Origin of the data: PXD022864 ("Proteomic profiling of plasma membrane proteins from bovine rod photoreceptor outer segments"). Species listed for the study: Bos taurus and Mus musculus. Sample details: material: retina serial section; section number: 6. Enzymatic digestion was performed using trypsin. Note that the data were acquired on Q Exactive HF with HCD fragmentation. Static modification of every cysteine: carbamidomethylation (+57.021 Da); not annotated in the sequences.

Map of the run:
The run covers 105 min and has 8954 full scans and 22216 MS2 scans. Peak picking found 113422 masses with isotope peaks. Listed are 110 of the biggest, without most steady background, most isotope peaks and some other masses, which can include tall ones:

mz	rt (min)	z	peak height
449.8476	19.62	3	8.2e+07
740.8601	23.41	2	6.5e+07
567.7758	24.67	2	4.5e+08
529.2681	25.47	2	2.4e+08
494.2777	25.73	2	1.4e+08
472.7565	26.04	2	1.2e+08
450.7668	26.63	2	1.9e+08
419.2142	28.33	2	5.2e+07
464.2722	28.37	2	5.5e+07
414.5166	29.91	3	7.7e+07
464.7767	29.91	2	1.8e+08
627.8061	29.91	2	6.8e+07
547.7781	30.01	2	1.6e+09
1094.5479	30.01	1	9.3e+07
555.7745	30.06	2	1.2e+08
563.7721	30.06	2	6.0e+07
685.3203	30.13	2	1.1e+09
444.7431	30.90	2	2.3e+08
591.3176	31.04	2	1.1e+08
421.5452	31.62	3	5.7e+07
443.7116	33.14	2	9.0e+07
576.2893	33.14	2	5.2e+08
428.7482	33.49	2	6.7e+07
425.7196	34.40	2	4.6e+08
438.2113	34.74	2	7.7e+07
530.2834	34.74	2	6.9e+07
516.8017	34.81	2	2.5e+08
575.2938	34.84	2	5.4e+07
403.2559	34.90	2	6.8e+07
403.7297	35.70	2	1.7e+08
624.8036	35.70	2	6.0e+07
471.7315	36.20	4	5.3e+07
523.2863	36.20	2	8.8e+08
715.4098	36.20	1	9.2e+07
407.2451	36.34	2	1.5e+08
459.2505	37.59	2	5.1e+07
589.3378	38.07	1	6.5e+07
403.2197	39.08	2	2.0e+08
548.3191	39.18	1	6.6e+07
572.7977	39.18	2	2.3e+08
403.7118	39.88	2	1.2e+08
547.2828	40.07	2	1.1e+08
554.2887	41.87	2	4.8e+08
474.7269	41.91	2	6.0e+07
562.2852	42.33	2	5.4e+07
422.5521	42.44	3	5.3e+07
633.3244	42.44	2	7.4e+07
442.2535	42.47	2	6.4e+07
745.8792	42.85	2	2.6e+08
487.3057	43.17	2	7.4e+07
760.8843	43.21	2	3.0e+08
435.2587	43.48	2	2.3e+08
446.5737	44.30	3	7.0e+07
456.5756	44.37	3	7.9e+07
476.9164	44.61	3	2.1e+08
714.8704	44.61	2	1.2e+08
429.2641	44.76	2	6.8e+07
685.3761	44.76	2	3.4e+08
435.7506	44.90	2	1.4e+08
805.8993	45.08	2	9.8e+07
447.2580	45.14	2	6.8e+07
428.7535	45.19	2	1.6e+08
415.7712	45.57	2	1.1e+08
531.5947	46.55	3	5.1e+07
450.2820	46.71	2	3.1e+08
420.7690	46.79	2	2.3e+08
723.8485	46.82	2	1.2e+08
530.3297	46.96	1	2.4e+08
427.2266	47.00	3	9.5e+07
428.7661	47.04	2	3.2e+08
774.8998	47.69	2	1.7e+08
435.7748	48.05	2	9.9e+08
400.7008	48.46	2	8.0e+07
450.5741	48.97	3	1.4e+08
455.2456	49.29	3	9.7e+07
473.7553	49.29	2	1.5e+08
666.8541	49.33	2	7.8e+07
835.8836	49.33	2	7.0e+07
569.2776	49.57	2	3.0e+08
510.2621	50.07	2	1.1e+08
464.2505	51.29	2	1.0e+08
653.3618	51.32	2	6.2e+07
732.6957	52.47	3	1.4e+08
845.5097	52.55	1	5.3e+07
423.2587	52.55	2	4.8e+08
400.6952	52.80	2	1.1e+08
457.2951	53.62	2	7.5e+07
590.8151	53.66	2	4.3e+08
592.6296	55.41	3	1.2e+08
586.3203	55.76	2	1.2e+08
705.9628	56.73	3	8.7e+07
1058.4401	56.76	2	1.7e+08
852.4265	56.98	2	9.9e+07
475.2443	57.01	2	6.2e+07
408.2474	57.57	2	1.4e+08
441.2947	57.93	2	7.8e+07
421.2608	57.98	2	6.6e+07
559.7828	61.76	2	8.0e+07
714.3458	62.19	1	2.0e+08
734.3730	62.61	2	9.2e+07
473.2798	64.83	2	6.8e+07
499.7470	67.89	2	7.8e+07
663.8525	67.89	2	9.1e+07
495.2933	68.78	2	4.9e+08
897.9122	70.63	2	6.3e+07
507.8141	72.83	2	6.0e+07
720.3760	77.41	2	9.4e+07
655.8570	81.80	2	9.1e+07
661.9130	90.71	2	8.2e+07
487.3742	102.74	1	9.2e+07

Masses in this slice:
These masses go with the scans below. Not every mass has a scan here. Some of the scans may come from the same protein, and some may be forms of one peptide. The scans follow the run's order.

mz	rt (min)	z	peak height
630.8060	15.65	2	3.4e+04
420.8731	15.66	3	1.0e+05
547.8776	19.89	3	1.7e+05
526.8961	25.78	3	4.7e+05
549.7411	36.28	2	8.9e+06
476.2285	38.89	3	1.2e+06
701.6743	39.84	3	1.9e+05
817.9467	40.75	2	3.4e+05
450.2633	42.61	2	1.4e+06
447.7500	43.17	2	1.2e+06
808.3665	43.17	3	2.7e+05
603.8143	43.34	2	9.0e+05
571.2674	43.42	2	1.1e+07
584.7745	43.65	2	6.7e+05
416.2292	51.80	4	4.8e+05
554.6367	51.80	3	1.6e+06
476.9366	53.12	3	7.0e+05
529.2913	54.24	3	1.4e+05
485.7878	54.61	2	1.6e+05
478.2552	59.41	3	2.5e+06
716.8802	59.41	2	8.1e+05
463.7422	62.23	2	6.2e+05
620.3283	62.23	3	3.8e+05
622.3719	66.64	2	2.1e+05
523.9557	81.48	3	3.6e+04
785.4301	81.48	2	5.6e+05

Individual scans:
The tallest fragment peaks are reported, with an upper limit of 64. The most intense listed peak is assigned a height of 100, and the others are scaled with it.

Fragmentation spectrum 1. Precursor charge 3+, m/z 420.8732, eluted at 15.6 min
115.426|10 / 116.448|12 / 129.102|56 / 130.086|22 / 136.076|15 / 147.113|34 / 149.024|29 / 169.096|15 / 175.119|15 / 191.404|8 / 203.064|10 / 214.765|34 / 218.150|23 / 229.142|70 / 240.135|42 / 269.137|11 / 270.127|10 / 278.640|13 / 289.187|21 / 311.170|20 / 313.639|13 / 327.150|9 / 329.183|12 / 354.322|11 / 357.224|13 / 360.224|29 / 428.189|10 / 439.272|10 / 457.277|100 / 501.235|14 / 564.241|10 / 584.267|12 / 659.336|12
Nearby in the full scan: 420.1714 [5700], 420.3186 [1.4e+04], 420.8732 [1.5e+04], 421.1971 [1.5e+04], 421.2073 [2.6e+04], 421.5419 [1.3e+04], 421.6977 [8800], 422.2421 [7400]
Assigned peaks: y1 +K 147.11; y2 +A 218.15; y3 +A 289.19; y4 +A 360.22; y5 +P 457.28; y5^2 229.14; y7 +SD 659.34; b5 501.24; y1-18 129.10; y1-17 130.09; b2-18 240.14; b6-18 584.27; int. PA 169.10; int. SD 203.06; int. PAAA 311.17
Proposed peptide: KEEGGTSDPAAAK (99%)
Protein: Complexin-4 (Cplx4, Q80WM3)

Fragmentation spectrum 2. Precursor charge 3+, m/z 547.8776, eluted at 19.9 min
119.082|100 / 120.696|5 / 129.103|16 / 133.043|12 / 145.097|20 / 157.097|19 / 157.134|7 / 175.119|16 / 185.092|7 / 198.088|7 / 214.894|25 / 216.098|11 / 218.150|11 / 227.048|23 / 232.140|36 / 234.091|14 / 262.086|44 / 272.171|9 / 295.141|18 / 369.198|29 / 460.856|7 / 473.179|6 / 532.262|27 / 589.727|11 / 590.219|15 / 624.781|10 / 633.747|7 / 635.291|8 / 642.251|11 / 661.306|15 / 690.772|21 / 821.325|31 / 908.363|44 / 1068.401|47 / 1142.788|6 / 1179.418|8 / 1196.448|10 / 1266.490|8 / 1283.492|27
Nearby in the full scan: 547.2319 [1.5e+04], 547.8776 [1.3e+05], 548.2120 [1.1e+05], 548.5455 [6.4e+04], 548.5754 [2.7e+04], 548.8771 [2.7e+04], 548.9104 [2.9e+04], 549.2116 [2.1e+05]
Assigned peaks: y1 +R 175.12; y2 +G 232.14; y3 +H 369.20; y4 +Y 532.26; y5 +E 661.31; y6 +C 821.33; y7 +S 908.36; y8 +C 1068.40; y9 +Q 1196.45; y10 +S 1283.49; y10^2 642.25; y11^2 +P 690.77; b2 +TC 262.09; y9-17 1179.42; y9-18^2 589.73; y9-17^2 590.22; a2 234.09; int. PS-28 157.10; int. PS 185.09; int. SQ-18 198.09; int. SQ 216.10; int. CPSQ 473.18; immonium C(cam) 133.04
Proposed peptide: TCPSQCSCEYHGR (99%)
Protein: Leucine-rich repeat, immunoglobulin-like domain and transmembrane domain-containing protein 3 (Lrit3, W8DXL4)

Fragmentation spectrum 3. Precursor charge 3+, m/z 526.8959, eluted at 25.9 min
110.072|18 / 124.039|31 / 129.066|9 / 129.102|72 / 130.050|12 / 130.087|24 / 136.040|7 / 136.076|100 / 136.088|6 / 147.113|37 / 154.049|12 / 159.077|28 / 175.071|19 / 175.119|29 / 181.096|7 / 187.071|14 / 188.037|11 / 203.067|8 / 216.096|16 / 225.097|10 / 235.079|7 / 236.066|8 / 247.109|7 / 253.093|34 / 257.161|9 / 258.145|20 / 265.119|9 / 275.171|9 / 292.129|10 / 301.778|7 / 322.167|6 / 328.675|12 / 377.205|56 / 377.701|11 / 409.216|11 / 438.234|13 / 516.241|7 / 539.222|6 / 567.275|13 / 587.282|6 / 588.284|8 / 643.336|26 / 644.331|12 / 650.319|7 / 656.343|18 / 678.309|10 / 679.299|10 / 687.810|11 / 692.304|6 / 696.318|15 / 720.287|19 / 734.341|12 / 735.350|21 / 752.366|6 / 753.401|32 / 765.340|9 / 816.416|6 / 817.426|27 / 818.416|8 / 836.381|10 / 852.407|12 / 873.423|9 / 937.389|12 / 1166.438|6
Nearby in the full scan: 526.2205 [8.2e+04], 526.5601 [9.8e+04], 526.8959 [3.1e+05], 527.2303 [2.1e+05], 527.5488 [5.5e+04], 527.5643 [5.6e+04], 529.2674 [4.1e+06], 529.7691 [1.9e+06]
Assigned peaks: y1 +K 147.11; y2 +Q 275.17; y3 +Y 438.23; y4 +E 567.28; y5 +E 696.32; y10^2 687.81; y1-18 129.10; y1-17 130.09; y2-18 257.16; y2-17 258.15; y5-18 678.31; int. TREE 516.24; immonium Y 136.08
Proposed peptide: GM[Oxidation]TREEYEEYQK (99%)
Protein: Complexin-4 (Cplx4, Q80WM3)

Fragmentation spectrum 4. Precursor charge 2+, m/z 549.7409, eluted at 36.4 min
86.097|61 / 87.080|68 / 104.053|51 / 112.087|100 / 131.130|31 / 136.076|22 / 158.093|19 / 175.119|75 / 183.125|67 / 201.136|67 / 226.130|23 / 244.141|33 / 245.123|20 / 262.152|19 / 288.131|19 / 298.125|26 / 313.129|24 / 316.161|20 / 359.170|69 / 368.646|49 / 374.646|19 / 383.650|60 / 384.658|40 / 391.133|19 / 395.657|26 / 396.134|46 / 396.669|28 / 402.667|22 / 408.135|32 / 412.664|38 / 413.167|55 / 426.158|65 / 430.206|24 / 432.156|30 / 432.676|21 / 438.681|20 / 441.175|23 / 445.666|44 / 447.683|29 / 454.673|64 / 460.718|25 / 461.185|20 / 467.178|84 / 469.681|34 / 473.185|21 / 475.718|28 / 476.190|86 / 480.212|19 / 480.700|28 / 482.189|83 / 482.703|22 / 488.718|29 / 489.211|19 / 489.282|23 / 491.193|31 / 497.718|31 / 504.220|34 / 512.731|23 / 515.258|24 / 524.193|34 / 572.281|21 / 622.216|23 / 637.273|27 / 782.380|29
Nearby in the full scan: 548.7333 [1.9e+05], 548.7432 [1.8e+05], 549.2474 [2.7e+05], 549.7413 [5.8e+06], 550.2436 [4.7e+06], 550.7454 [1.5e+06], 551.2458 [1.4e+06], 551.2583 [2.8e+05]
Assigned peaks: none made
Proposed peptide: no reliable match

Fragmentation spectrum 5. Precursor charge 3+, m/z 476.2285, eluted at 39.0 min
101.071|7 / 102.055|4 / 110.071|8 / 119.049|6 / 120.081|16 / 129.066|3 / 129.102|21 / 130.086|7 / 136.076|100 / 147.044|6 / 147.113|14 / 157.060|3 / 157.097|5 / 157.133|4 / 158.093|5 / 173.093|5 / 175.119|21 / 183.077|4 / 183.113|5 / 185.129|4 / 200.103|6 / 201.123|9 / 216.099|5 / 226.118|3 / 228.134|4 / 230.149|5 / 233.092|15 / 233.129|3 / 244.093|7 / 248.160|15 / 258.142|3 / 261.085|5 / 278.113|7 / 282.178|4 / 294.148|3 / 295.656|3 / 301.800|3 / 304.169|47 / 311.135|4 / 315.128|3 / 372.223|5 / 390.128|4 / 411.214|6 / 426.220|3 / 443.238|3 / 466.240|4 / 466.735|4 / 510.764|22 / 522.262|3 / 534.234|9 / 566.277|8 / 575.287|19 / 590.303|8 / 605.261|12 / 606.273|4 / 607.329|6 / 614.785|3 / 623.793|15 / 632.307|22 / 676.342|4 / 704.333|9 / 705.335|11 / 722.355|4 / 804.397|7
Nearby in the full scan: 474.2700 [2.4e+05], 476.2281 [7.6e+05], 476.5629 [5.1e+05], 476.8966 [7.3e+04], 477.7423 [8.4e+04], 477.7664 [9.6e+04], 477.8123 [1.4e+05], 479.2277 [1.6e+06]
Assigned peaks: y1 +R 175.12; y4 +FRE 607.33; y4^2 304.17; y5 +D 722.36; y6^2 +V 411.21; y8^2 +AQ 510.76; y9^2 +E 575.29; y10^2 +N 632.31; b2 +YN 278.11; y1-17 158.09; y3-17 443.24; y4-17 590.30; y4-17^2 295.66; y5-17 705.34; y6-17 804.40; y7-18^2 466.24; y7-17^2 466.74; y9-18^2 566.28; y10-17^2 623.79; b2-17 261.09; b3-17 390.13; int. AQ 200.10; int. NE-28 216.10; int. QV 228.13; int. NE 244.09; int. NEA 315.13; immonium Q 101.07; immonium E 102.06; immonium F 120.08; immonium Y 136.08
Proposed peptide: YNEAQVDFRER (99%)
Protein: Syntaxin-3 (Stx3, Q64704)

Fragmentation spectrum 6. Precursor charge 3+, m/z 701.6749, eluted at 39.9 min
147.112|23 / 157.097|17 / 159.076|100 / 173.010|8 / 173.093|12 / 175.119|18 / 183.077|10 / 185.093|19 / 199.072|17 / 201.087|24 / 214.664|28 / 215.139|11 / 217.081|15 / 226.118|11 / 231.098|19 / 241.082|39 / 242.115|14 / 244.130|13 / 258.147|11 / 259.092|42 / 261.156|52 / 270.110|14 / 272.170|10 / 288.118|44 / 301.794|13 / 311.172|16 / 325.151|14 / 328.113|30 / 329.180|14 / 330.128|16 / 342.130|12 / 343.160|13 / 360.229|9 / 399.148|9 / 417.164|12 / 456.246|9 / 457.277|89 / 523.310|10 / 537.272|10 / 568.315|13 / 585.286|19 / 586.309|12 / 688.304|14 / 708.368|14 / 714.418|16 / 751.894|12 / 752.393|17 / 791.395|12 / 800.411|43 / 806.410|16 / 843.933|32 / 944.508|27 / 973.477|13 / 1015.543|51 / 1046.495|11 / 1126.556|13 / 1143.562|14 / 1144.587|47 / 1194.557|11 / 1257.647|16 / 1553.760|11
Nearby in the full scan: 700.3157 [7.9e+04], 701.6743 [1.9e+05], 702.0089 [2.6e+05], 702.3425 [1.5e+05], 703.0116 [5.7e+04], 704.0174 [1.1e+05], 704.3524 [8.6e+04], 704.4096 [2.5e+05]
Assigned peaks: y1 +K 147.11; y2 +N 261.16; y3 +V 360.23; y4 +P 457.28; y5 +E 586.31; y6 +K 714.42; y8 +TE 944.51; y9 +A 1015.54; y10 +E 1144.59; y11 +L 1257.65; y13^2 +GT 708.37; y14^2 +S 751.89; y15^2 +P 800.41; y16^2 +S 843.93; b2 +SA 159.08; b3 +E 288.12; b4 +E 417.16; y2-17 244.13; y5-18 568.32; y10-18 1126.56; y15-18^2 791.40; b3-18 270.11; b4-18 399.15; int. SP-28 157.10; int. AT 173.09; int. AE-18 183.08; int. SP 185.09; int. ES-18 199.07; int. AE 201.09; int. TL 215.14; int. ES 217.08; int. TE 231.10; int. EE-18 241.08; int. PSG 242.12; int. EK 258.15; int. EE 259.09; int. PVN 311.17; int. AEE 330.13; int. PSGT 343.16; int. PSGTL 456.25; int. PSGTLE 585.29; y14^2 M+1 752.39
Proposed peptide: SAEESPSGTLEATEKEPVNK (99%)
Protein: Zinc finger protein 638 (Znf638, Q61464)

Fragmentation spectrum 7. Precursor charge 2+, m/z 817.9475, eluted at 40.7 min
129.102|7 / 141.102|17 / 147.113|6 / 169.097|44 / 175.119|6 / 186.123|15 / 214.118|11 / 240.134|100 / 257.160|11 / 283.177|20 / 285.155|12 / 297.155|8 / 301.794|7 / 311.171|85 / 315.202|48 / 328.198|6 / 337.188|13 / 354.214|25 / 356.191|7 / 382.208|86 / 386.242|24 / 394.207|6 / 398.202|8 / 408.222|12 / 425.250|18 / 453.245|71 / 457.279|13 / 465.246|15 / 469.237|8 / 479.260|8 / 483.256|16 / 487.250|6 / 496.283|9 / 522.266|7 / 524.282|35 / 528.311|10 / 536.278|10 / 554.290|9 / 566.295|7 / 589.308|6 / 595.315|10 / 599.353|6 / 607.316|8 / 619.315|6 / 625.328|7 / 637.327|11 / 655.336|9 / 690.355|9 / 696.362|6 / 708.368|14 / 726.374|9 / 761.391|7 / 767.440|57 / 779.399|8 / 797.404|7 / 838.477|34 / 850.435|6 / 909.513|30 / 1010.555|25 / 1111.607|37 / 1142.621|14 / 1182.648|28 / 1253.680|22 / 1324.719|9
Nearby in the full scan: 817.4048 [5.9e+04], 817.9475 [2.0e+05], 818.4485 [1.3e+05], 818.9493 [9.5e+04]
Assigned peaks: none made
Proposed peptide: no peptide assigned

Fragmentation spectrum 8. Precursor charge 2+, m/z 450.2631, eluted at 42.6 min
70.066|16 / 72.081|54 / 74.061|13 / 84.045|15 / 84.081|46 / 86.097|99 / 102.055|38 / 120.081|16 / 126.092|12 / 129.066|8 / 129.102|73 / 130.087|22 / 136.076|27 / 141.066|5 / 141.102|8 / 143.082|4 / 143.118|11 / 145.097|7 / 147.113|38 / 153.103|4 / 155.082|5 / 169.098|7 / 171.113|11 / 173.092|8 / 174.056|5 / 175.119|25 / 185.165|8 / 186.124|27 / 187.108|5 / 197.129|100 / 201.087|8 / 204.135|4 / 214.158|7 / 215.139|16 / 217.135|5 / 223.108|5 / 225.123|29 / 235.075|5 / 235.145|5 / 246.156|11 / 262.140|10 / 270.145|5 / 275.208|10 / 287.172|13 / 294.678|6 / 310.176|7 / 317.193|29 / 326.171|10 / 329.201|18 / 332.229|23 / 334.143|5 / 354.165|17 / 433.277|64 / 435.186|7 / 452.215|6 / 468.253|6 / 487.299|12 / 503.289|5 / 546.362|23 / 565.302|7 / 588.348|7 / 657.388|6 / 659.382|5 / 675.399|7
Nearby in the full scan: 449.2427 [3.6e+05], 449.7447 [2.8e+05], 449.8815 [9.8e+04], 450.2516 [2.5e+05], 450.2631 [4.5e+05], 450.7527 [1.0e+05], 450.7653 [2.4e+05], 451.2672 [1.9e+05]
Assigned peaks: y1 +K 147.11; y2 +K 275.21; y3 +G 332.23; y4 +T 433.28; y5 +I 546.36; y6 +E 675.40; b2 +[Gln->pyro-Glu]-QL 225.12; b3 +E 354.17; y1-18 129.10; y1-17 130.09; y6-18 657.39; y6-18^2 329.20; a1 84.05; a2 197.13; a3 326.17; int. GK 186.12; int. IT 215.14; int. TGK 287.17; immonium T 74.06; immonium K-17 84.08; immonium L/I 86.10; immonium E 102.06
Proposed peptide: [Gln->pyro-Glu]-QLEITGKK (99%)
Protein: Syntaxin-3 (Stx3, Q64704)

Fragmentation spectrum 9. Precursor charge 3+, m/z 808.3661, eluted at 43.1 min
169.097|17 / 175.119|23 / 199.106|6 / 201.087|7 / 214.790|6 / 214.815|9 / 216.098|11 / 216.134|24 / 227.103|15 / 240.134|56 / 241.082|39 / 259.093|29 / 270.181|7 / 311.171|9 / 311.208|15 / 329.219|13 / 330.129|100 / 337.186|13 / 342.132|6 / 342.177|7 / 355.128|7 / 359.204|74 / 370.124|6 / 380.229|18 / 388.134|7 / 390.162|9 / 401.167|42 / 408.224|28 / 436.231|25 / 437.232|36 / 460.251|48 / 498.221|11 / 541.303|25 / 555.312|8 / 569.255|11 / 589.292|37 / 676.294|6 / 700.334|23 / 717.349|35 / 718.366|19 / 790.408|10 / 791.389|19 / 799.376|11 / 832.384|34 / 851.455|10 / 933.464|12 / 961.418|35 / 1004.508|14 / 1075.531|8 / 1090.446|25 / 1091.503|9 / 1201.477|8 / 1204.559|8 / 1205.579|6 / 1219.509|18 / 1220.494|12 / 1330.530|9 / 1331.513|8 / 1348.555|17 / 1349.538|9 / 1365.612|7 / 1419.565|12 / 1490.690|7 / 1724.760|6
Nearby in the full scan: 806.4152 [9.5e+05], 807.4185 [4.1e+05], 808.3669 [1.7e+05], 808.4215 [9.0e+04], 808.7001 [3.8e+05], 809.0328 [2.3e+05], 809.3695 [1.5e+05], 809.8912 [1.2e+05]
Assigned peaks: y1 +R 175.12; y3 +PS 359.20; y4 +T 460.25; y5 +E 589.29; y6 +Q 717.35; y7 +D 832.38; y8 +E 961.42; y9 +E 1090.45; y10 +E 1219.51; y11 +E 1348.56; y12 +A 1419.57; b2 +SK 216.13; b3 +L 329.22; b5 +PE 555.31; b6 +Y 718.37; b8 +SQ 933.46; b9 +A 1004.51; b10 +A 1075.53; y3-17 342.18; y6-17 700.33; y10-18 1201.48; y11-18 1330.53; y11-17 1331.51; b2-17 199.11; b3-18 311.21; int. AE 201.09; int. SQ 216.10; int. PE 227.10; int. EE-18 241.08; int. EE 259.09; int. AEE 330.13; int. EEE-18 370.12; int. EEE 388.13; int. PEY 390.16; int. AAEE 401.17; int. PEYSQA 676.29
Proposed peptide: SKLPEYSQAAEEEEDQETPSR (99%)
Protein: a variant or close relative of Apoptotic chromatin condensation inducer in the nucleus (Acin1, Q9JIX8)

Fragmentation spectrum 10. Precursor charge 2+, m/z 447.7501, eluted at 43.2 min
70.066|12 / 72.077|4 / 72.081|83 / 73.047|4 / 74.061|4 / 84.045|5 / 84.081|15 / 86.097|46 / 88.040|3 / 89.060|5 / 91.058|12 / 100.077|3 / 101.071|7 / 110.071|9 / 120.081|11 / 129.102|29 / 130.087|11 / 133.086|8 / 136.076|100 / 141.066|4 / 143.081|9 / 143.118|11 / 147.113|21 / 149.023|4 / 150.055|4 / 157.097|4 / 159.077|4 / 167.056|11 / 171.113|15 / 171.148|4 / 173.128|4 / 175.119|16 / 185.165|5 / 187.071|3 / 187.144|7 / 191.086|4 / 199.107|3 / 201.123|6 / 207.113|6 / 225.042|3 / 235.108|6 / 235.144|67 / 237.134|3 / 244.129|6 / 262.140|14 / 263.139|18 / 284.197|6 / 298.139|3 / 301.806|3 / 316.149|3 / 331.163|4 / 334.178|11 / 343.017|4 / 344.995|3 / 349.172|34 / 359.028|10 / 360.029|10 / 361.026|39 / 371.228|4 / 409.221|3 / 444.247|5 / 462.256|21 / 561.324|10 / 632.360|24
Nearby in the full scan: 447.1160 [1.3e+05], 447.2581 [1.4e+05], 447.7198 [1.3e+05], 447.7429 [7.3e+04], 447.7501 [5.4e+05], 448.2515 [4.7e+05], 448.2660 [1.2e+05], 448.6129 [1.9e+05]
Assigned peaks: y1 +K 147.11; y2 +D 262.14; y3 +S 349.17; y4 +L 462.26; y5 +V 561.32; y6 +A 632.36; b2 +VY 263.14; b3 +A 334.18; y1-18 129.10; y1-17 130.09; y2-18 244.13; y3-18 331.16; y4-18 444.25; a2 235.14; int. AV-28 143.12; int. AV 171.11; int. LS-28 173.13; int. LS 201.12; int. YA-28 207.11; int. YA 235.11; int. AVL 284.20; int. LSD-18 298.14; int. LSD 316.15; int. AVLS 371.23; immonium V 72.08; immonium K-17 84.08; immonium L/I 86.10; immonium D 88.04; immonium Y 136.08
Proposed peptide: VYAVLSDK (99%)
Protein: DnaJ homolog subfamily C member 9 (Dnajc9, Q91WN1)

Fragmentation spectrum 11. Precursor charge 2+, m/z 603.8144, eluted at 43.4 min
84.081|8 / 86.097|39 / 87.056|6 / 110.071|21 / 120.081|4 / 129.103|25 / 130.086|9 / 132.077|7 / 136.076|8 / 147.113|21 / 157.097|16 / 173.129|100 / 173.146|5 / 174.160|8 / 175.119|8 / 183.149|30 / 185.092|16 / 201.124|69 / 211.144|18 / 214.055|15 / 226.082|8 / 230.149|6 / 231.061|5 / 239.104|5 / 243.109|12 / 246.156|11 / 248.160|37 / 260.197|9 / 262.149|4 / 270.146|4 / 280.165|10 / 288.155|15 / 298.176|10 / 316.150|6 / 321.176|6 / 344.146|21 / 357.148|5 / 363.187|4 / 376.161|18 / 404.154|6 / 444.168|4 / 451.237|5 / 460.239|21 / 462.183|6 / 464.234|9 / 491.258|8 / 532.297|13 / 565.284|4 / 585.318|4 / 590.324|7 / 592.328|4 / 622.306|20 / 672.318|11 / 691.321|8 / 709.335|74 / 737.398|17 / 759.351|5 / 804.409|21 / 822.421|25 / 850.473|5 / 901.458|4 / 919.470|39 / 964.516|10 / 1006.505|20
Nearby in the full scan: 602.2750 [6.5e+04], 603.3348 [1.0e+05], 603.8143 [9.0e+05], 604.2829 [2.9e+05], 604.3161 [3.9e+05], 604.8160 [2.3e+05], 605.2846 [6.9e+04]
Assigned peaks: y1 +K 147.11; y2 +T 248.16; y3 +D 363.19; y4 +T 464.23; y5 +T 565.28; y6 +G 622.31; y7 +S 709.34; y8 +L 822.42; y9 +P 919.47; y9^2 460.24; y10 +S 1006.51; b2 +SL 201.12; b3 +S 288.16; b6 +PLS 585.32; y1-18 129.10; y1-17 130.09; y2-18 230.15; y7-18 691.32; y8-18 804.41; y9-18 901.46; y9-18^2 451.24; b3-18 270.15; a2 173.13; int. SP-28 157.10; int. PL-28 183.15; int. SP 185.09; int. PL 211.14; int. LSP-18 280.17; int. LSP 298.18; immonium K-17 84.08; immonium L/I 86.10
Proposed peptide: SLSPLSGTTDTK (99%)
Protein: Apoptotic chromatin condensation inducer in the nucleus (Acin1, Q9JIX8)

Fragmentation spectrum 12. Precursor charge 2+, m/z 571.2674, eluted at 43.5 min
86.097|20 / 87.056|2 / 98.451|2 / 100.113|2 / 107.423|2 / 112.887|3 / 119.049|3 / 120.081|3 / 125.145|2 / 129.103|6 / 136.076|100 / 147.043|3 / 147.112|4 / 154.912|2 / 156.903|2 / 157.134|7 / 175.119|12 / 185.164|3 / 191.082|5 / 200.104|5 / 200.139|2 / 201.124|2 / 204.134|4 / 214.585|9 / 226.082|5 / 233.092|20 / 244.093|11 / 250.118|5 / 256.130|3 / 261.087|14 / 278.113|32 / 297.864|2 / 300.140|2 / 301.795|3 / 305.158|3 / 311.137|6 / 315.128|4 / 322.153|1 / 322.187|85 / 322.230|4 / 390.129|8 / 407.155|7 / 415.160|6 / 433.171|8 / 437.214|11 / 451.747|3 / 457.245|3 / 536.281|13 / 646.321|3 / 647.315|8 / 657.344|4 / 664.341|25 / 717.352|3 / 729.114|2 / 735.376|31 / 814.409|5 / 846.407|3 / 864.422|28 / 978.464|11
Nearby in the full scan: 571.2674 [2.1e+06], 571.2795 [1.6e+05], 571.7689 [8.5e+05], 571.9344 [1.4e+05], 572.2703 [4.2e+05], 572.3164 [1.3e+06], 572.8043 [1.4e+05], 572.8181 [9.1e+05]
Compared with scan 5, this peptide measures about 285.14 Da lighter. Shared peaks include that scan's b2 and y1. Shifted by that mass: scan 5's y4 to 322.19 (y2 here), y5 to 437.21 (y3 here).
Assigned peaks: y1 +R 175.12; y2 +F 322.19; y3 +D 437.21; y4 +V 536.28; y5 +Q 664.34; y6 +A 735.38; y7 +E 864.42; y8 +N 978.46; b2 +YN 278.11; b3 +E 407.16; y2-17 305.16; y5-17 647.32; y7-18 846.41; b2-17 261.09; b3-17 390.13; a2 250.12; int. AQ 200.10; int. NE-18 226.08; int. NE 244.09; int. NEA 315.13; immonium N 87.06; immonium F 120.08; immonium Y 136.08
Proposed peptide: YNEAQVDFR (99%)
Protein: Syntaxin-3 (Stx3, Q64704)

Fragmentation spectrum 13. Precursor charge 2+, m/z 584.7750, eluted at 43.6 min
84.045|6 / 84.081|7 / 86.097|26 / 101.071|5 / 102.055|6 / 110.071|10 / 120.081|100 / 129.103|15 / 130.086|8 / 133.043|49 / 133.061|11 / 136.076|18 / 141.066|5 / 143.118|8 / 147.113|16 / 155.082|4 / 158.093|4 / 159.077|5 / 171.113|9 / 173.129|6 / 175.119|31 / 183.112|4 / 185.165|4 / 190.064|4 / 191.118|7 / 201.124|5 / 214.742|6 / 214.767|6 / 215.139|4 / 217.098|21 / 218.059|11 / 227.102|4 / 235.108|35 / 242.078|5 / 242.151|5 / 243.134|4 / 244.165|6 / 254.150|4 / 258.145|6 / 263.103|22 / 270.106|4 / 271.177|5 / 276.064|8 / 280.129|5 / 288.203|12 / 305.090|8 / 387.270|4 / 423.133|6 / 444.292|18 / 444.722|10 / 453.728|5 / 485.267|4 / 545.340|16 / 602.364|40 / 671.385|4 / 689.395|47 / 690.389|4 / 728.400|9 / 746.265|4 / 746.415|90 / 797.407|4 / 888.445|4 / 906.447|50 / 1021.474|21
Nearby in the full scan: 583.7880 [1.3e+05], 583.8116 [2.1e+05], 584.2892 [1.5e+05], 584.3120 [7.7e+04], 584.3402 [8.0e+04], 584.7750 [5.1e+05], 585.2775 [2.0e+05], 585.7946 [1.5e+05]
Assigned peaks: y1 +R 175.12; y2 +L 288.20; y3 +V 387.27; y4 +G 444.29; y5 +T 545.34; y6 +G 602.36; y7 +S 689.40; y8 +G 746.42; y9 +C 906.45; y9^2 453.73; y10 +D 1021.47; b2 +FD 263.10; b3 +C 423.13; y1-17 158.09; y2-17 271.18; y7-18 671.39; y8-18 728.40; y9-18^2 444.72; a2 235.11; int. GT-18 141.07; int. GT 159.08; int. CG-28 190.06; int. CG 218.06; int. TGV 258.15; int. DC 276.06; int. CGS 305.09; immonium L/I 86.10; immonium F 120.08; immonium C(cam) 133.04
Proposed peptide: FDCGSGTGVLR (99%)
Protein: Pikachurin (Egflam, Q4VBE4)

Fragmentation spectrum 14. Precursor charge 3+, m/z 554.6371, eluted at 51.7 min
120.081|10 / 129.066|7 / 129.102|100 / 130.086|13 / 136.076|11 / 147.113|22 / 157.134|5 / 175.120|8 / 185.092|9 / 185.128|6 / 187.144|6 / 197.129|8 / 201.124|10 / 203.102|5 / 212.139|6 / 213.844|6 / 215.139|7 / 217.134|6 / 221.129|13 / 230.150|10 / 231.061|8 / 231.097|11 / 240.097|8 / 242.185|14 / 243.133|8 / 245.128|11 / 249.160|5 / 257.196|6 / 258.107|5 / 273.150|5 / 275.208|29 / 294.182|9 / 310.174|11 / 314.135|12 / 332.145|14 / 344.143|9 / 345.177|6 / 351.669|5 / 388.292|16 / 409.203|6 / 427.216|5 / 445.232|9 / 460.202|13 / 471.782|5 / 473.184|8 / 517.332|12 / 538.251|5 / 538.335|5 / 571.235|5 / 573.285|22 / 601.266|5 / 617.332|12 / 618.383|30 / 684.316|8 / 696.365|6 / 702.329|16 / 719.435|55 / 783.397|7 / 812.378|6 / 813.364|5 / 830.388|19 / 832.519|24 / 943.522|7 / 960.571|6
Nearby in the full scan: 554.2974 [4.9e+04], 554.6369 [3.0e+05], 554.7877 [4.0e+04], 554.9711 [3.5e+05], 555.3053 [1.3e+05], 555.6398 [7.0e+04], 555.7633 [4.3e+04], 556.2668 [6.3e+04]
Assigned peaks: y1 +K 147.11; y2 +K 275.21; y3 +I 388.29; y4 +E 517.33; y5 +T 618.38; y6 +T 719.44; y7 +L 832.52; y8 +Q 960.57; b2 +TK 230.15; b3 +D 345.18; b4 +D 460.20; b5 +L 573.29; b6 +E 702.33; b6^2 351.67; b7 +Q 830.39; y1-18 129.10; y1-17 130.09; y2-18 257.20; y8-18^2 471.78; b2-18 212.14; b6-18 684.32; b7-18 812.38; b7-17 813.36; int. TT-18 185.09; int. LT-28 187.14; int. LT-18 197.13; int. TT 203.10; int. LT 215.14; int. DD 231.06; int. TE 231.10; int. EQ-18 240.10; int. IK 242.19; int. LE 243.13; int. EQ 258.11; int. TTE-18 314.14; int. TTE 332.15; int. DDL 344.14; int. LTTE 445.23; int. DDLE 473.18
Proposed peptide: TKDDLEQLTTEIKK (99%)
Protein: Syntaxin-3 (Stx3, Q64704)

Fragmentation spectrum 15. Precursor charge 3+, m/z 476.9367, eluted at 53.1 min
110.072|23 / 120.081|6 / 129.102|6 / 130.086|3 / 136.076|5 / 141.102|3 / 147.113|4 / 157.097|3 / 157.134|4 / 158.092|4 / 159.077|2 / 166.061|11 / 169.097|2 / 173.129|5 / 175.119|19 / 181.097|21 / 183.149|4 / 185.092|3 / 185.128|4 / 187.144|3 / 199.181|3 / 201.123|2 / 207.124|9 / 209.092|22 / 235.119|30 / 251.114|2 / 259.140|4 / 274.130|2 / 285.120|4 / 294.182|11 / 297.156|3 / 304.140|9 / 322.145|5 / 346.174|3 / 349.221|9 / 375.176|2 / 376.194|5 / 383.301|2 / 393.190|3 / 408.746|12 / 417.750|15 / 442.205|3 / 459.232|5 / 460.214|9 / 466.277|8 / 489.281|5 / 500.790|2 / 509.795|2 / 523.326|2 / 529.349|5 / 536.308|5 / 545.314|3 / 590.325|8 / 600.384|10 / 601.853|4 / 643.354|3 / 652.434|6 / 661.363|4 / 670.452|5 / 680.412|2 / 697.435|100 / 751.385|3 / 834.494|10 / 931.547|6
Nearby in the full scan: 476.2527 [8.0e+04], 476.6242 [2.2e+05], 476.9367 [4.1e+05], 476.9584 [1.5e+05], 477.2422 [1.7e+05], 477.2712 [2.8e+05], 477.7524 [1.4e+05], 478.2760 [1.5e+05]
Assigned peaks: y1 +R 175.12; y4 +QLL 529.35; y5 +A 600.38; y6 +P 697.44; y6^2 349.22; y7 +H 834.49; y7^2 417.75; y8 +P 931.55; y8^2 466.28; y9^2 +S 509.80; y10^2 +A 545.31; y11^2 +L 601.85; y1-17 158.09; y6-17 680.41; y9-18^2 500.79; y10-18^2 536.31; b2-18 209.09; int. PA-28 141.10; int. SP-28 157.10; int. LA-28 157.13; int. AS 159.08; int. PA 169.10; int. SP 185.09; int. LA 185.13; int. PH-28 207.12; int. PH 235.12; int. PAQ 297.16; int. ASPH 393.19; int. PAQLL 523.33; immonium H 110.07
Proposed peptide: EPLASPHPAQLLR (99%)
Protein: Apoptotic chromatin condensation inducer in the nucleus (Acin1, Q9JIX8)

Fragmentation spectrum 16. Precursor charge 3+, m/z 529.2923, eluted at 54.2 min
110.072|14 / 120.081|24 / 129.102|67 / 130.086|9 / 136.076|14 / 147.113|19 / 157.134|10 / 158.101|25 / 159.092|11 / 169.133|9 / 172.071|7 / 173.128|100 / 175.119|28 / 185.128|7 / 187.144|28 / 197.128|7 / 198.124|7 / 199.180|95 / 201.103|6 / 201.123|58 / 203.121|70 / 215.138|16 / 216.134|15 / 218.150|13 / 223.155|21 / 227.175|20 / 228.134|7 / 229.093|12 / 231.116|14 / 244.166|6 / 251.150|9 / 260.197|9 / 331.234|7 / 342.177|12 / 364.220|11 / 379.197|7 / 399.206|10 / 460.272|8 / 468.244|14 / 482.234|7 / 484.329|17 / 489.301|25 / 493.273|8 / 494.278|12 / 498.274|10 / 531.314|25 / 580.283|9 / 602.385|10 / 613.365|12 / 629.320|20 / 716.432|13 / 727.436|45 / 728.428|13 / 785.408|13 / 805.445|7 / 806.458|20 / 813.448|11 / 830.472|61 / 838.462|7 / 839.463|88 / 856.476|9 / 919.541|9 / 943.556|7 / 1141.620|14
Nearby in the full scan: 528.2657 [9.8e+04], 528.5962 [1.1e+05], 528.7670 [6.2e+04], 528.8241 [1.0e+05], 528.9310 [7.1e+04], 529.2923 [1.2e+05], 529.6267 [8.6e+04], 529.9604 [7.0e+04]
Assigned peaks: y1 +R 175.12; y4 +PLV 484.33; y5 +E 613.37; y7 +PE 839.46; y10 +SSK 1141.62; b2 +MV 231.12; a2 203.12
Proposed peptide: MVTLSSKPEEPLVR (90%)
Protein: Zinc finger CCCH domain-containing protein 11A (Zc3h11a, Q6NZF1)

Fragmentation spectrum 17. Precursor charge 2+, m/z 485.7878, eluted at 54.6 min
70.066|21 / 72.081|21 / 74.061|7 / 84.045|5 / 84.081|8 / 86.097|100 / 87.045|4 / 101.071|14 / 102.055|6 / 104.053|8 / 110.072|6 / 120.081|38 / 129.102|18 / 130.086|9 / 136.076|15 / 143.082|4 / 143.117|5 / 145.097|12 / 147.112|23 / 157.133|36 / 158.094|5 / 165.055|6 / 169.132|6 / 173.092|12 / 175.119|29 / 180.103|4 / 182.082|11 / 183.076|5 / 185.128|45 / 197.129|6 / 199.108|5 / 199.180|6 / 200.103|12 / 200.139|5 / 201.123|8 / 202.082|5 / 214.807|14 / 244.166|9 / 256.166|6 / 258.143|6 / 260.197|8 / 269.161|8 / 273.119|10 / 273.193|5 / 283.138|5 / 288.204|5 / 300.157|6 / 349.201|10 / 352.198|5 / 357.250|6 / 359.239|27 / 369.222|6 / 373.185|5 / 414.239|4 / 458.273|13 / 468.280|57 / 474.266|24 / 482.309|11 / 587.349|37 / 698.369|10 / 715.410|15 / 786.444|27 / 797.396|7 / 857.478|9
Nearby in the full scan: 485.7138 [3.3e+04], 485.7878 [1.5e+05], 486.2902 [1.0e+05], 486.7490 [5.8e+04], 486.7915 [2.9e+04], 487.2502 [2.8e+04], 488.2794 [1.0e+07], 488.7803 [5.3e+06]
Assigned peaks: y1 +R 175.12; y2 +L 288.20; y3 +A 359.24; y4 +D 474.27; y5 +L 587.35; y6 +Q 715.41; y7 +A 786.44; y8 +A 857.48; b2 +LA 185.13; b3 +A 256.17; y1-17 158.09; y6-18^2 349.20; a2 157.13; int. AA 143.08; int. AQ 200.10; int. LDA 300.16; immonium Q-17 84.05; immonium L/I 86.10; immonium Q 101.07
Proposed peptide: LAAQLDALR (99%)
Protein: Neural retina-specific leucine zipper protein (Nrl, P54846)

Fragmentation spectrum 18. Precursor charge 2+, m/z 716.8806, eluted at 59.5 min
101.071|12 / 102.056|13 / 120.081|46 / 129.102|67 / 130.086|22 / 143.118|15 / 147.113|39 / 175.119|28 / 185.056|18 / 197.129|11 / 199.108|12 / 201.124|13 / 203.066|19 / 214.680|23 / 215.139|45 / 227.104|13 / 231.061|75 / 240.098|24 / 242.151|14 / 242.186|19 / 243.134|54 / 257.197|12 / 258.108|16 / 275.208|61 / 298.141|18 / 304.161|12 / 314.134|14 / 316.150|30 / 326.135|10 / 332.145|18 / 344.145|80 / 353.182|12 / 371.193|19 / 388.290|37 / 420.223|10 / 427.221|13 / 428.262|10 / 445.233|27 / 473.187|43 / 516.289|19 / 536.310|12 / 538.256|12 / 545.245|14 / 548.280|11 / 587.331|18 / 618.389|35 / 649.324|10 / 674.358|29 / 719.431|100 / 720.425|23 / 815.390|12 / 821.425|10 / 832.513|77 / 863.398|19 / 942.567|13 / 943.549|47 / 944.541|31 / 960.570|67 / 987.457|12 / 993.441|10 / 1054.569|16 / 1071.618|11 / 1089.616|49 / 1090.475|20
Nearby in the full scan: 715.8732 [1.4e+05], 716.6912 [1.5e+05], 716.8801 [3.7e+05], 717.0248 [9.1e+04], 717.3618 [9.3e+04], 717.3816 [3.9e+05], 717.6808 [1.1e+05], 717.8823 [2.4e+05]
Against scan 14, the neutral mass is about 229.14 Da lighter. Shared peaks include that scan's y1, y2, y3, y6, y7 and y8. Shifted by that mass: that scan's b4 to 231.06 (b2 here), b5 to 344.15 (b3 here), b6 to 473.19 (b4 here).
Assigned peaks: y1 +K 147.11; y2 +K 275.21; y3 +I 388.29; y6 +TTE 719.43; y7 +L 832.51; y8 +Q 960.57; y9 +E 1089.62; b2 +DD 231.06; b3 +L 344.15; b4 +E 473.19; y1-18 129.10; y1-17 130.09; y2-18 257.20; y8-18 942.57; y8-17 943.55; y9-18^2 536.31; b3-18 326.14; a2 203.07; a3 316.15; int. EQ-18 240.10; int. QL 242.15; int. IK 242.19; int. LE 243.13; int. EQ 258.11; int. TTE-18 314.13; int. TTE 332.15; int. LEQ-18 353.18; int. LEQ 371.19; int. LTTE 445.23; immonium Q 101.07; immonium E 102.06
Proposed peptide: DDLEQLTTEIKK (99%)
Protein: Syntaxin-3 (Stx3, Q64704)
Probable co-eluting peptide: LTGFHETSNINDFSAGVANR, 3+, precursor 717.35. Ions: y1 175.12; b2 215.14; y5 516.29; y7 674.36; y8 821.43; b9 987.46

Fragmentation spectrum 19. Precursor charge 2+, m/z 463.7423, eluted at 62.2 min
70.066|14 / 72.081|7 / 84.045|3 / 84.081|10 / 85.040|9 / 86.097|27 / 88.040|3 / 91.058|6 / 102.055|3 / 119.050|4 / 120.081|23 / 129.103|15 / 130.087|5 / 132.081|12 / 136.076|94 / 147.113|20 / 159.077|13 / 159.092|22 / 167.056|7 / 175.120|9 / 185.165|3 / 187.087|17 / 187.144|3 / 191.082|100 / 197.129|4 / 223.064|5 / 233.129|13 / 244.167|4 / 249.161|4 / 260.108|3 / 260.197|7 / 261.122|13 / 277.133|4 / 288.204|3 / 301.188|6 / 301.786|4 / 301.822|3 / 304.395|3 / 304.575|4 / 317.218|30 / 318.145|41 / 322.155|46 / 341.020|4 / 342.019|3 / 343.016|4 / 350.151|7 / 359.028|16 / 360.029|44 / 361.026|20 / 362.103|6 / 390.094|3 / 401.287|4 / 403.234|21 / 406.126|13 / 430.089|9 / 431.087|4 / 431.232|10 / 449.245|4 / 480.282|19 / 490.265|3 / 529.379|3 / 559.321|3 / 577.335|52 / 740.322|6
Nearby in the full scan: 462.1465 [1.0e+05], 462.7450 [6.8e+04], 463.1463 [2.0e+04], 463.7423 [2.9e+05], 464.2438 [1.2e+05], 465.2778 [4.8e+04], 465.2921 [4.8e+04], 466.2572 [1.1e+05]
Assigned peaks: y1 +K 147.11; y2 +L 260.20; y3 +G 317.22; y4 +Y 480.28; y5 +P 577.34; b2 +YW 350.15; y1-18 129.10; y1-17 130.09; a2 322.16; int. PYG 318.15; int. PYGL 431.23; immonium P 70.07; immonium K-17 84.08; immonium L/I 86.10; immonium Y 136.08; immonium W 159.09
Proposed peptide: YWPYGLK (98%)
Protein: Medium-wave-sensitive opsin 1 (Opn1mw, O35599)

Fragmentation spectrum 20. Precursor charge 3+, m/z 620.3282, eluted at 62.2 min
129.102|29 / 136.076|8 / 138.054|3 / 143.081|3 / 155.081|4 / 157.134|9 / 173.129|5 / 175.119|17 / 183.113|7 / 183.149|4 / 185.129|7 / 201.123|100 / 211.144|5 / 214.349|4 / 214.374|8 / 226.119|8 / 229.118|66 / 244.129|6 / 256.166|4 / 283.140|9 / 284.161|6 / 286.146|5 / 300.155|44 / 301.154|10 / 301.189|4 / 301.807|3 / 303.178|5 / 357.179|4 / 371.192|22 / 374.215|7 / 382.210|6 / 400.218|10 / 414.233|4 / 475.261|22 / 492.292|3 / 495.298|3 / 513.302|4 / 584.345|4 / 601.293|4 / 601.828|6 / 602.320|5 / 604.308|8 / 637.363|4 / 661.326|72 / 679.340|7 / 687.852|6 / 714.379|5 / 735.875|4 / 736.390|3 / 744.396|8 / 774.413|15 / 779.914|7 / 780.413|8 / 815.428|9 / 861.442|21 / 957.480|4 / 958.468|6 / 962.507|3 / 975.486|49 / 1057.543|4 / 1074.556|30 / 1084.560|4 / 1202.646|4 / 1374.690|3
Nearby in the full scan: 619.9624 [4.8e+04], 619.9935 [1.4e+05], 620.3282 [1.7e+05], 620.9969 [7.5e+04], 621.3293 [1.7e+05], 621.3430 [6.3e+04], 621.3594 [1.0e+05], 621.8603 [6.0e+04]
Assigned peaks: none made
Proposed peptide: no reliable match

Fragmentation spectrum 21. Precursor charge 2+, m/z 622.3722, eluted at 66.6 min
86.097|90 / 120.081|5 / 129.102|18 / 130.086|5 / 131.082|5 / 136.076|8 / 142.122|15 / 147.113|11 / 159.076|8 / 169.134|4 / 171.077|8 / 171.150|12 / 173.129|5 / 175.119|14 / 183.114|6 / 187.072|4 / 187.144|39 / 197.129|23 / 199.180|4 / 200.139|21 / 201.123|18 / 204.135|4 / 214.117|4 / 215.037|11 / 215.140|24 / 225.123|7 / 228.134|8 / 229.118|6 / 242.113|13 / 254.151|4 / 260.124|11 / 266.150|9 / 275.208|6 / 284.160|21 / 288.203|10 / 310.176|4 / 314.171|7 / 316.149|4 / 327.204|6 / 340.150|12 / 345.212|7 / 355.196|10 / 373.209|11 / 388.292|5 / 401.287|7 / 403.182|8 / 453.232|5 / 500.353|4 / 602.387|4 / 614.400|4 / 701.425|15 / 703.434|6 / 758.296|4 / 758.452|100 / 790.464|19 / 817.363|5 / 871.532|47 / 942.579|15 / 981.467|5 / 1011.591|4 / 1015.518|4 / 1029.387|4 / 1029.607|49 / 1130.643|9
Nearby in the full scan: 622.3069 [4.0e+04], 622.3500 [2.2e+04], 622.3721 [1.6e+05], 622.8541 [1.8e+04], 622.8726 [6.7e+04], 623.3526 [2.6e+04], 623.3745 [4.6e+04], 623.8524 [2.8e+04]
Assigned peaks: y1 +R 175.12; y2 +L 288.20; y3 +L 401.29; y4 +V 500.35; y5 +N 614.40; y6 +S 701.43; y7 +G 758.45; y8 +L 871.53; y9 +A 942.58; y10 +S 1029.61; y11 +T 1130.64; b2 +IT 215.14; b4 +SA 373.21; y10-18 1011.59; b2-18 197.13; b3-18 284.16; b4-18 355.20; a2 187.14; a4 345.21; int. SA-28 131.08; int. SA 159.08; int. NV 214.12; int. TSA-18 242.11; int. TSA 260.12; int. NVL 327.20; immonium L/I 86.10
Proposed peptide: ITSALGSNVLLR (99%)
Protein: Leucine-rich repeat, immunoglobulin-like domain and transmembrane domain-containing protein 3 (Lrit3, W8DXL4)

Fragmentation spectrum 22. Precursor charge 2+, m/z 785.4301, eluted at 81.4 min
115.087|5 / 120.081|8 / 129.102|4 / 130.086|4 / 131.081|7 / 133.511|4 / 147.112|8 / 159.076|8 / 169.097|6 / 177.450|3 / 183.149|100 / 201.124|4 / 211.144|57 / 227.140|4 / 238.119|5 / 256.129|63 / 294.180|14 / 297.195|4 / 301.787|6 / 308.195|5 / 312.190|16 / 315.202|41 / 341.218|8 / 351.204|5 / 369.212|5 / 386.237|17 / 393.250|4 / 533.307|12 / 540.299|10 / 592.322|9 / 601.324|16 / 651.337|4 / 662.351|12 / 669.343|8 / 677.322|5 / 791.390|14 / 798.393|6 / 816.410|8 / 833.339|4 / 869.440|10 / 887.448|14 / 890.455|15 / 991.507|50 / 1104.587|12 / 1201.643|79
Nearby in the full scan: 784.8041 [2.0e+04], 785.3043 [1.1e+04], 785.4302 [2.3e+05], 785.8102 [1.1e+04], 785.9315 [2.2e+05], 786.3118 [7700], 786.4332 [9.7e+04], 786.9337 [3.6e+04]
Assigned peaks: y1 +K 147.11; y3 +PA 315.20; y4 +A 386.24; y5 +F 533.31; y6 +E 662.35; y7 +E 791.39; y8 +V 890.46; y9 +T 991.51; y10 +L 1104.59; y11 +P 1201.64; y11^2 601.32; b2 +SA 159.08; b3 +P 256.13; b4 +L 369.21; y1-18 129.10; y1-17 130.09; y2-17 201.12; y11-18^2 592.32; b3-18 238.12; b4-18 351.20; a2 131.08; a4 341.22; int. AP 169.10; int. PL-28 183.15; int. PL 211.14; int. PLT-18 294.18; int. PLP 308.20; int. PLT 312.19; int. PLTVE 540.30; int. PLTVEE 669.34; immonium F 120.08
Proposed peptide: SAPLPLTVEEFAPAK (99%)
Protein: Apoptotic chromatin condensation inducer in the nucleus (Acin1, Q9JIX8)

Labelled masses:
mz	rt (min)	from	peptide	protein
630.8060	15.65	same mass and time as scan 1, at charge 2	KEEGGTSDPAAAK	Cplx4
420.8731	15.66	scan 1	KEEGGTSDPAAAK	Cplx4
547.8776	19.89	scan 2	TCPSQCSCEYHGR	Lrit3
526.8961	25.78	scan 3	GM[Oxidation]TREEYEEYQK	Cplx4
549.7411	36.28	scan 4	unknown	-
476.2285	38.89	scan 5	YNEAQVDFRER	Stx3
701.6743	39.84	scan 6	SAEESPSGTLEATEKEPVNK	Znf638
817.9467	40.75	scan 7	unknown	-
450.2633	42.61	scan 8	[Gln->pyro-Glu]-QLEITGKK	Stx3
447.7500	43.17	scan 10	VYAVLSDK	Dnajc9
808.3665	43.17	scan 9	SKLPEYSQAAEEEEDQETPSR	a variant or close relative of Acin1
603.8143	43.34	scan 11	SLSPLSGTTDTK	Acin1
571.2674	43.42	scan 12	YNEAQVDFR	Stx3
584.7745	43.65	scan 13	FDCGSGTGVLR	Egflam
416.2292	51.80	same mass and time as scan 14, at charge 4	TKDDLEQLTTEIKK	Stx3
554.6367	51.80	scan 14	TKDDLEQLTTEIKK	Stx3
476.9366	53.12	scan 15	EPLASPHPAQLLR	Acin1
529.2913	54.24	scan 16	MVTLSSKPEEPLVR	Zc3h11a
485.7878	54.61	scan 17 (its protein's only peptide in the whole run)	LAAQLDALR	Nrl (rests on one peptide)
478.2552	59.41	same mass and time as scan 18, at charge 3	DDLEQLTTEIKK	Stx3
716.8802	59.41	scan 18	DDLEQLTTEIKK	Stx3
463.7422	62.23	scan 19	YWPYGLK	Opn1mw
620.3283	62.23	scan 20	unknown	-
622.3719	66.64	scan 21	ITSALGSNVLLR	Lrit3
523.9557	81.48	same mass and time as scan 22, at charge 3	SAPLPLTVEEFAPAK	Acin1
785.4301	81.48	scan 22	SAPLPLTVEEFAPAK	Acin1

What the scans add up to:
- Scans 1 and 3: 2 peptides of Complexin-4 (Cplx4, Q80WM3). These scans cover residues 26-50 of its 160 residues.
- Scans 2 and 21: 2 peptides of Leucine-rich repeat, immunoglobulin-like domain and transmembrane domain-containing protein 3 (Lrit3, W8DXL4). These scans cover residues 20-32 and 263-274 of its 681 residues.
- Scans 5, 8, 12, 14 and 18: 5 peptides of Syntaxin-3 (Stx3, Q64704). These scans cover residues 73-86, 134-144 and 152-159 of its 289 residues.
- Scans 9, 11, 15 and 22: 4 peptides of Apoptotic chromatin condensation inducer in the nucleus (Acin1, Q9JIX8) or of its close relatives.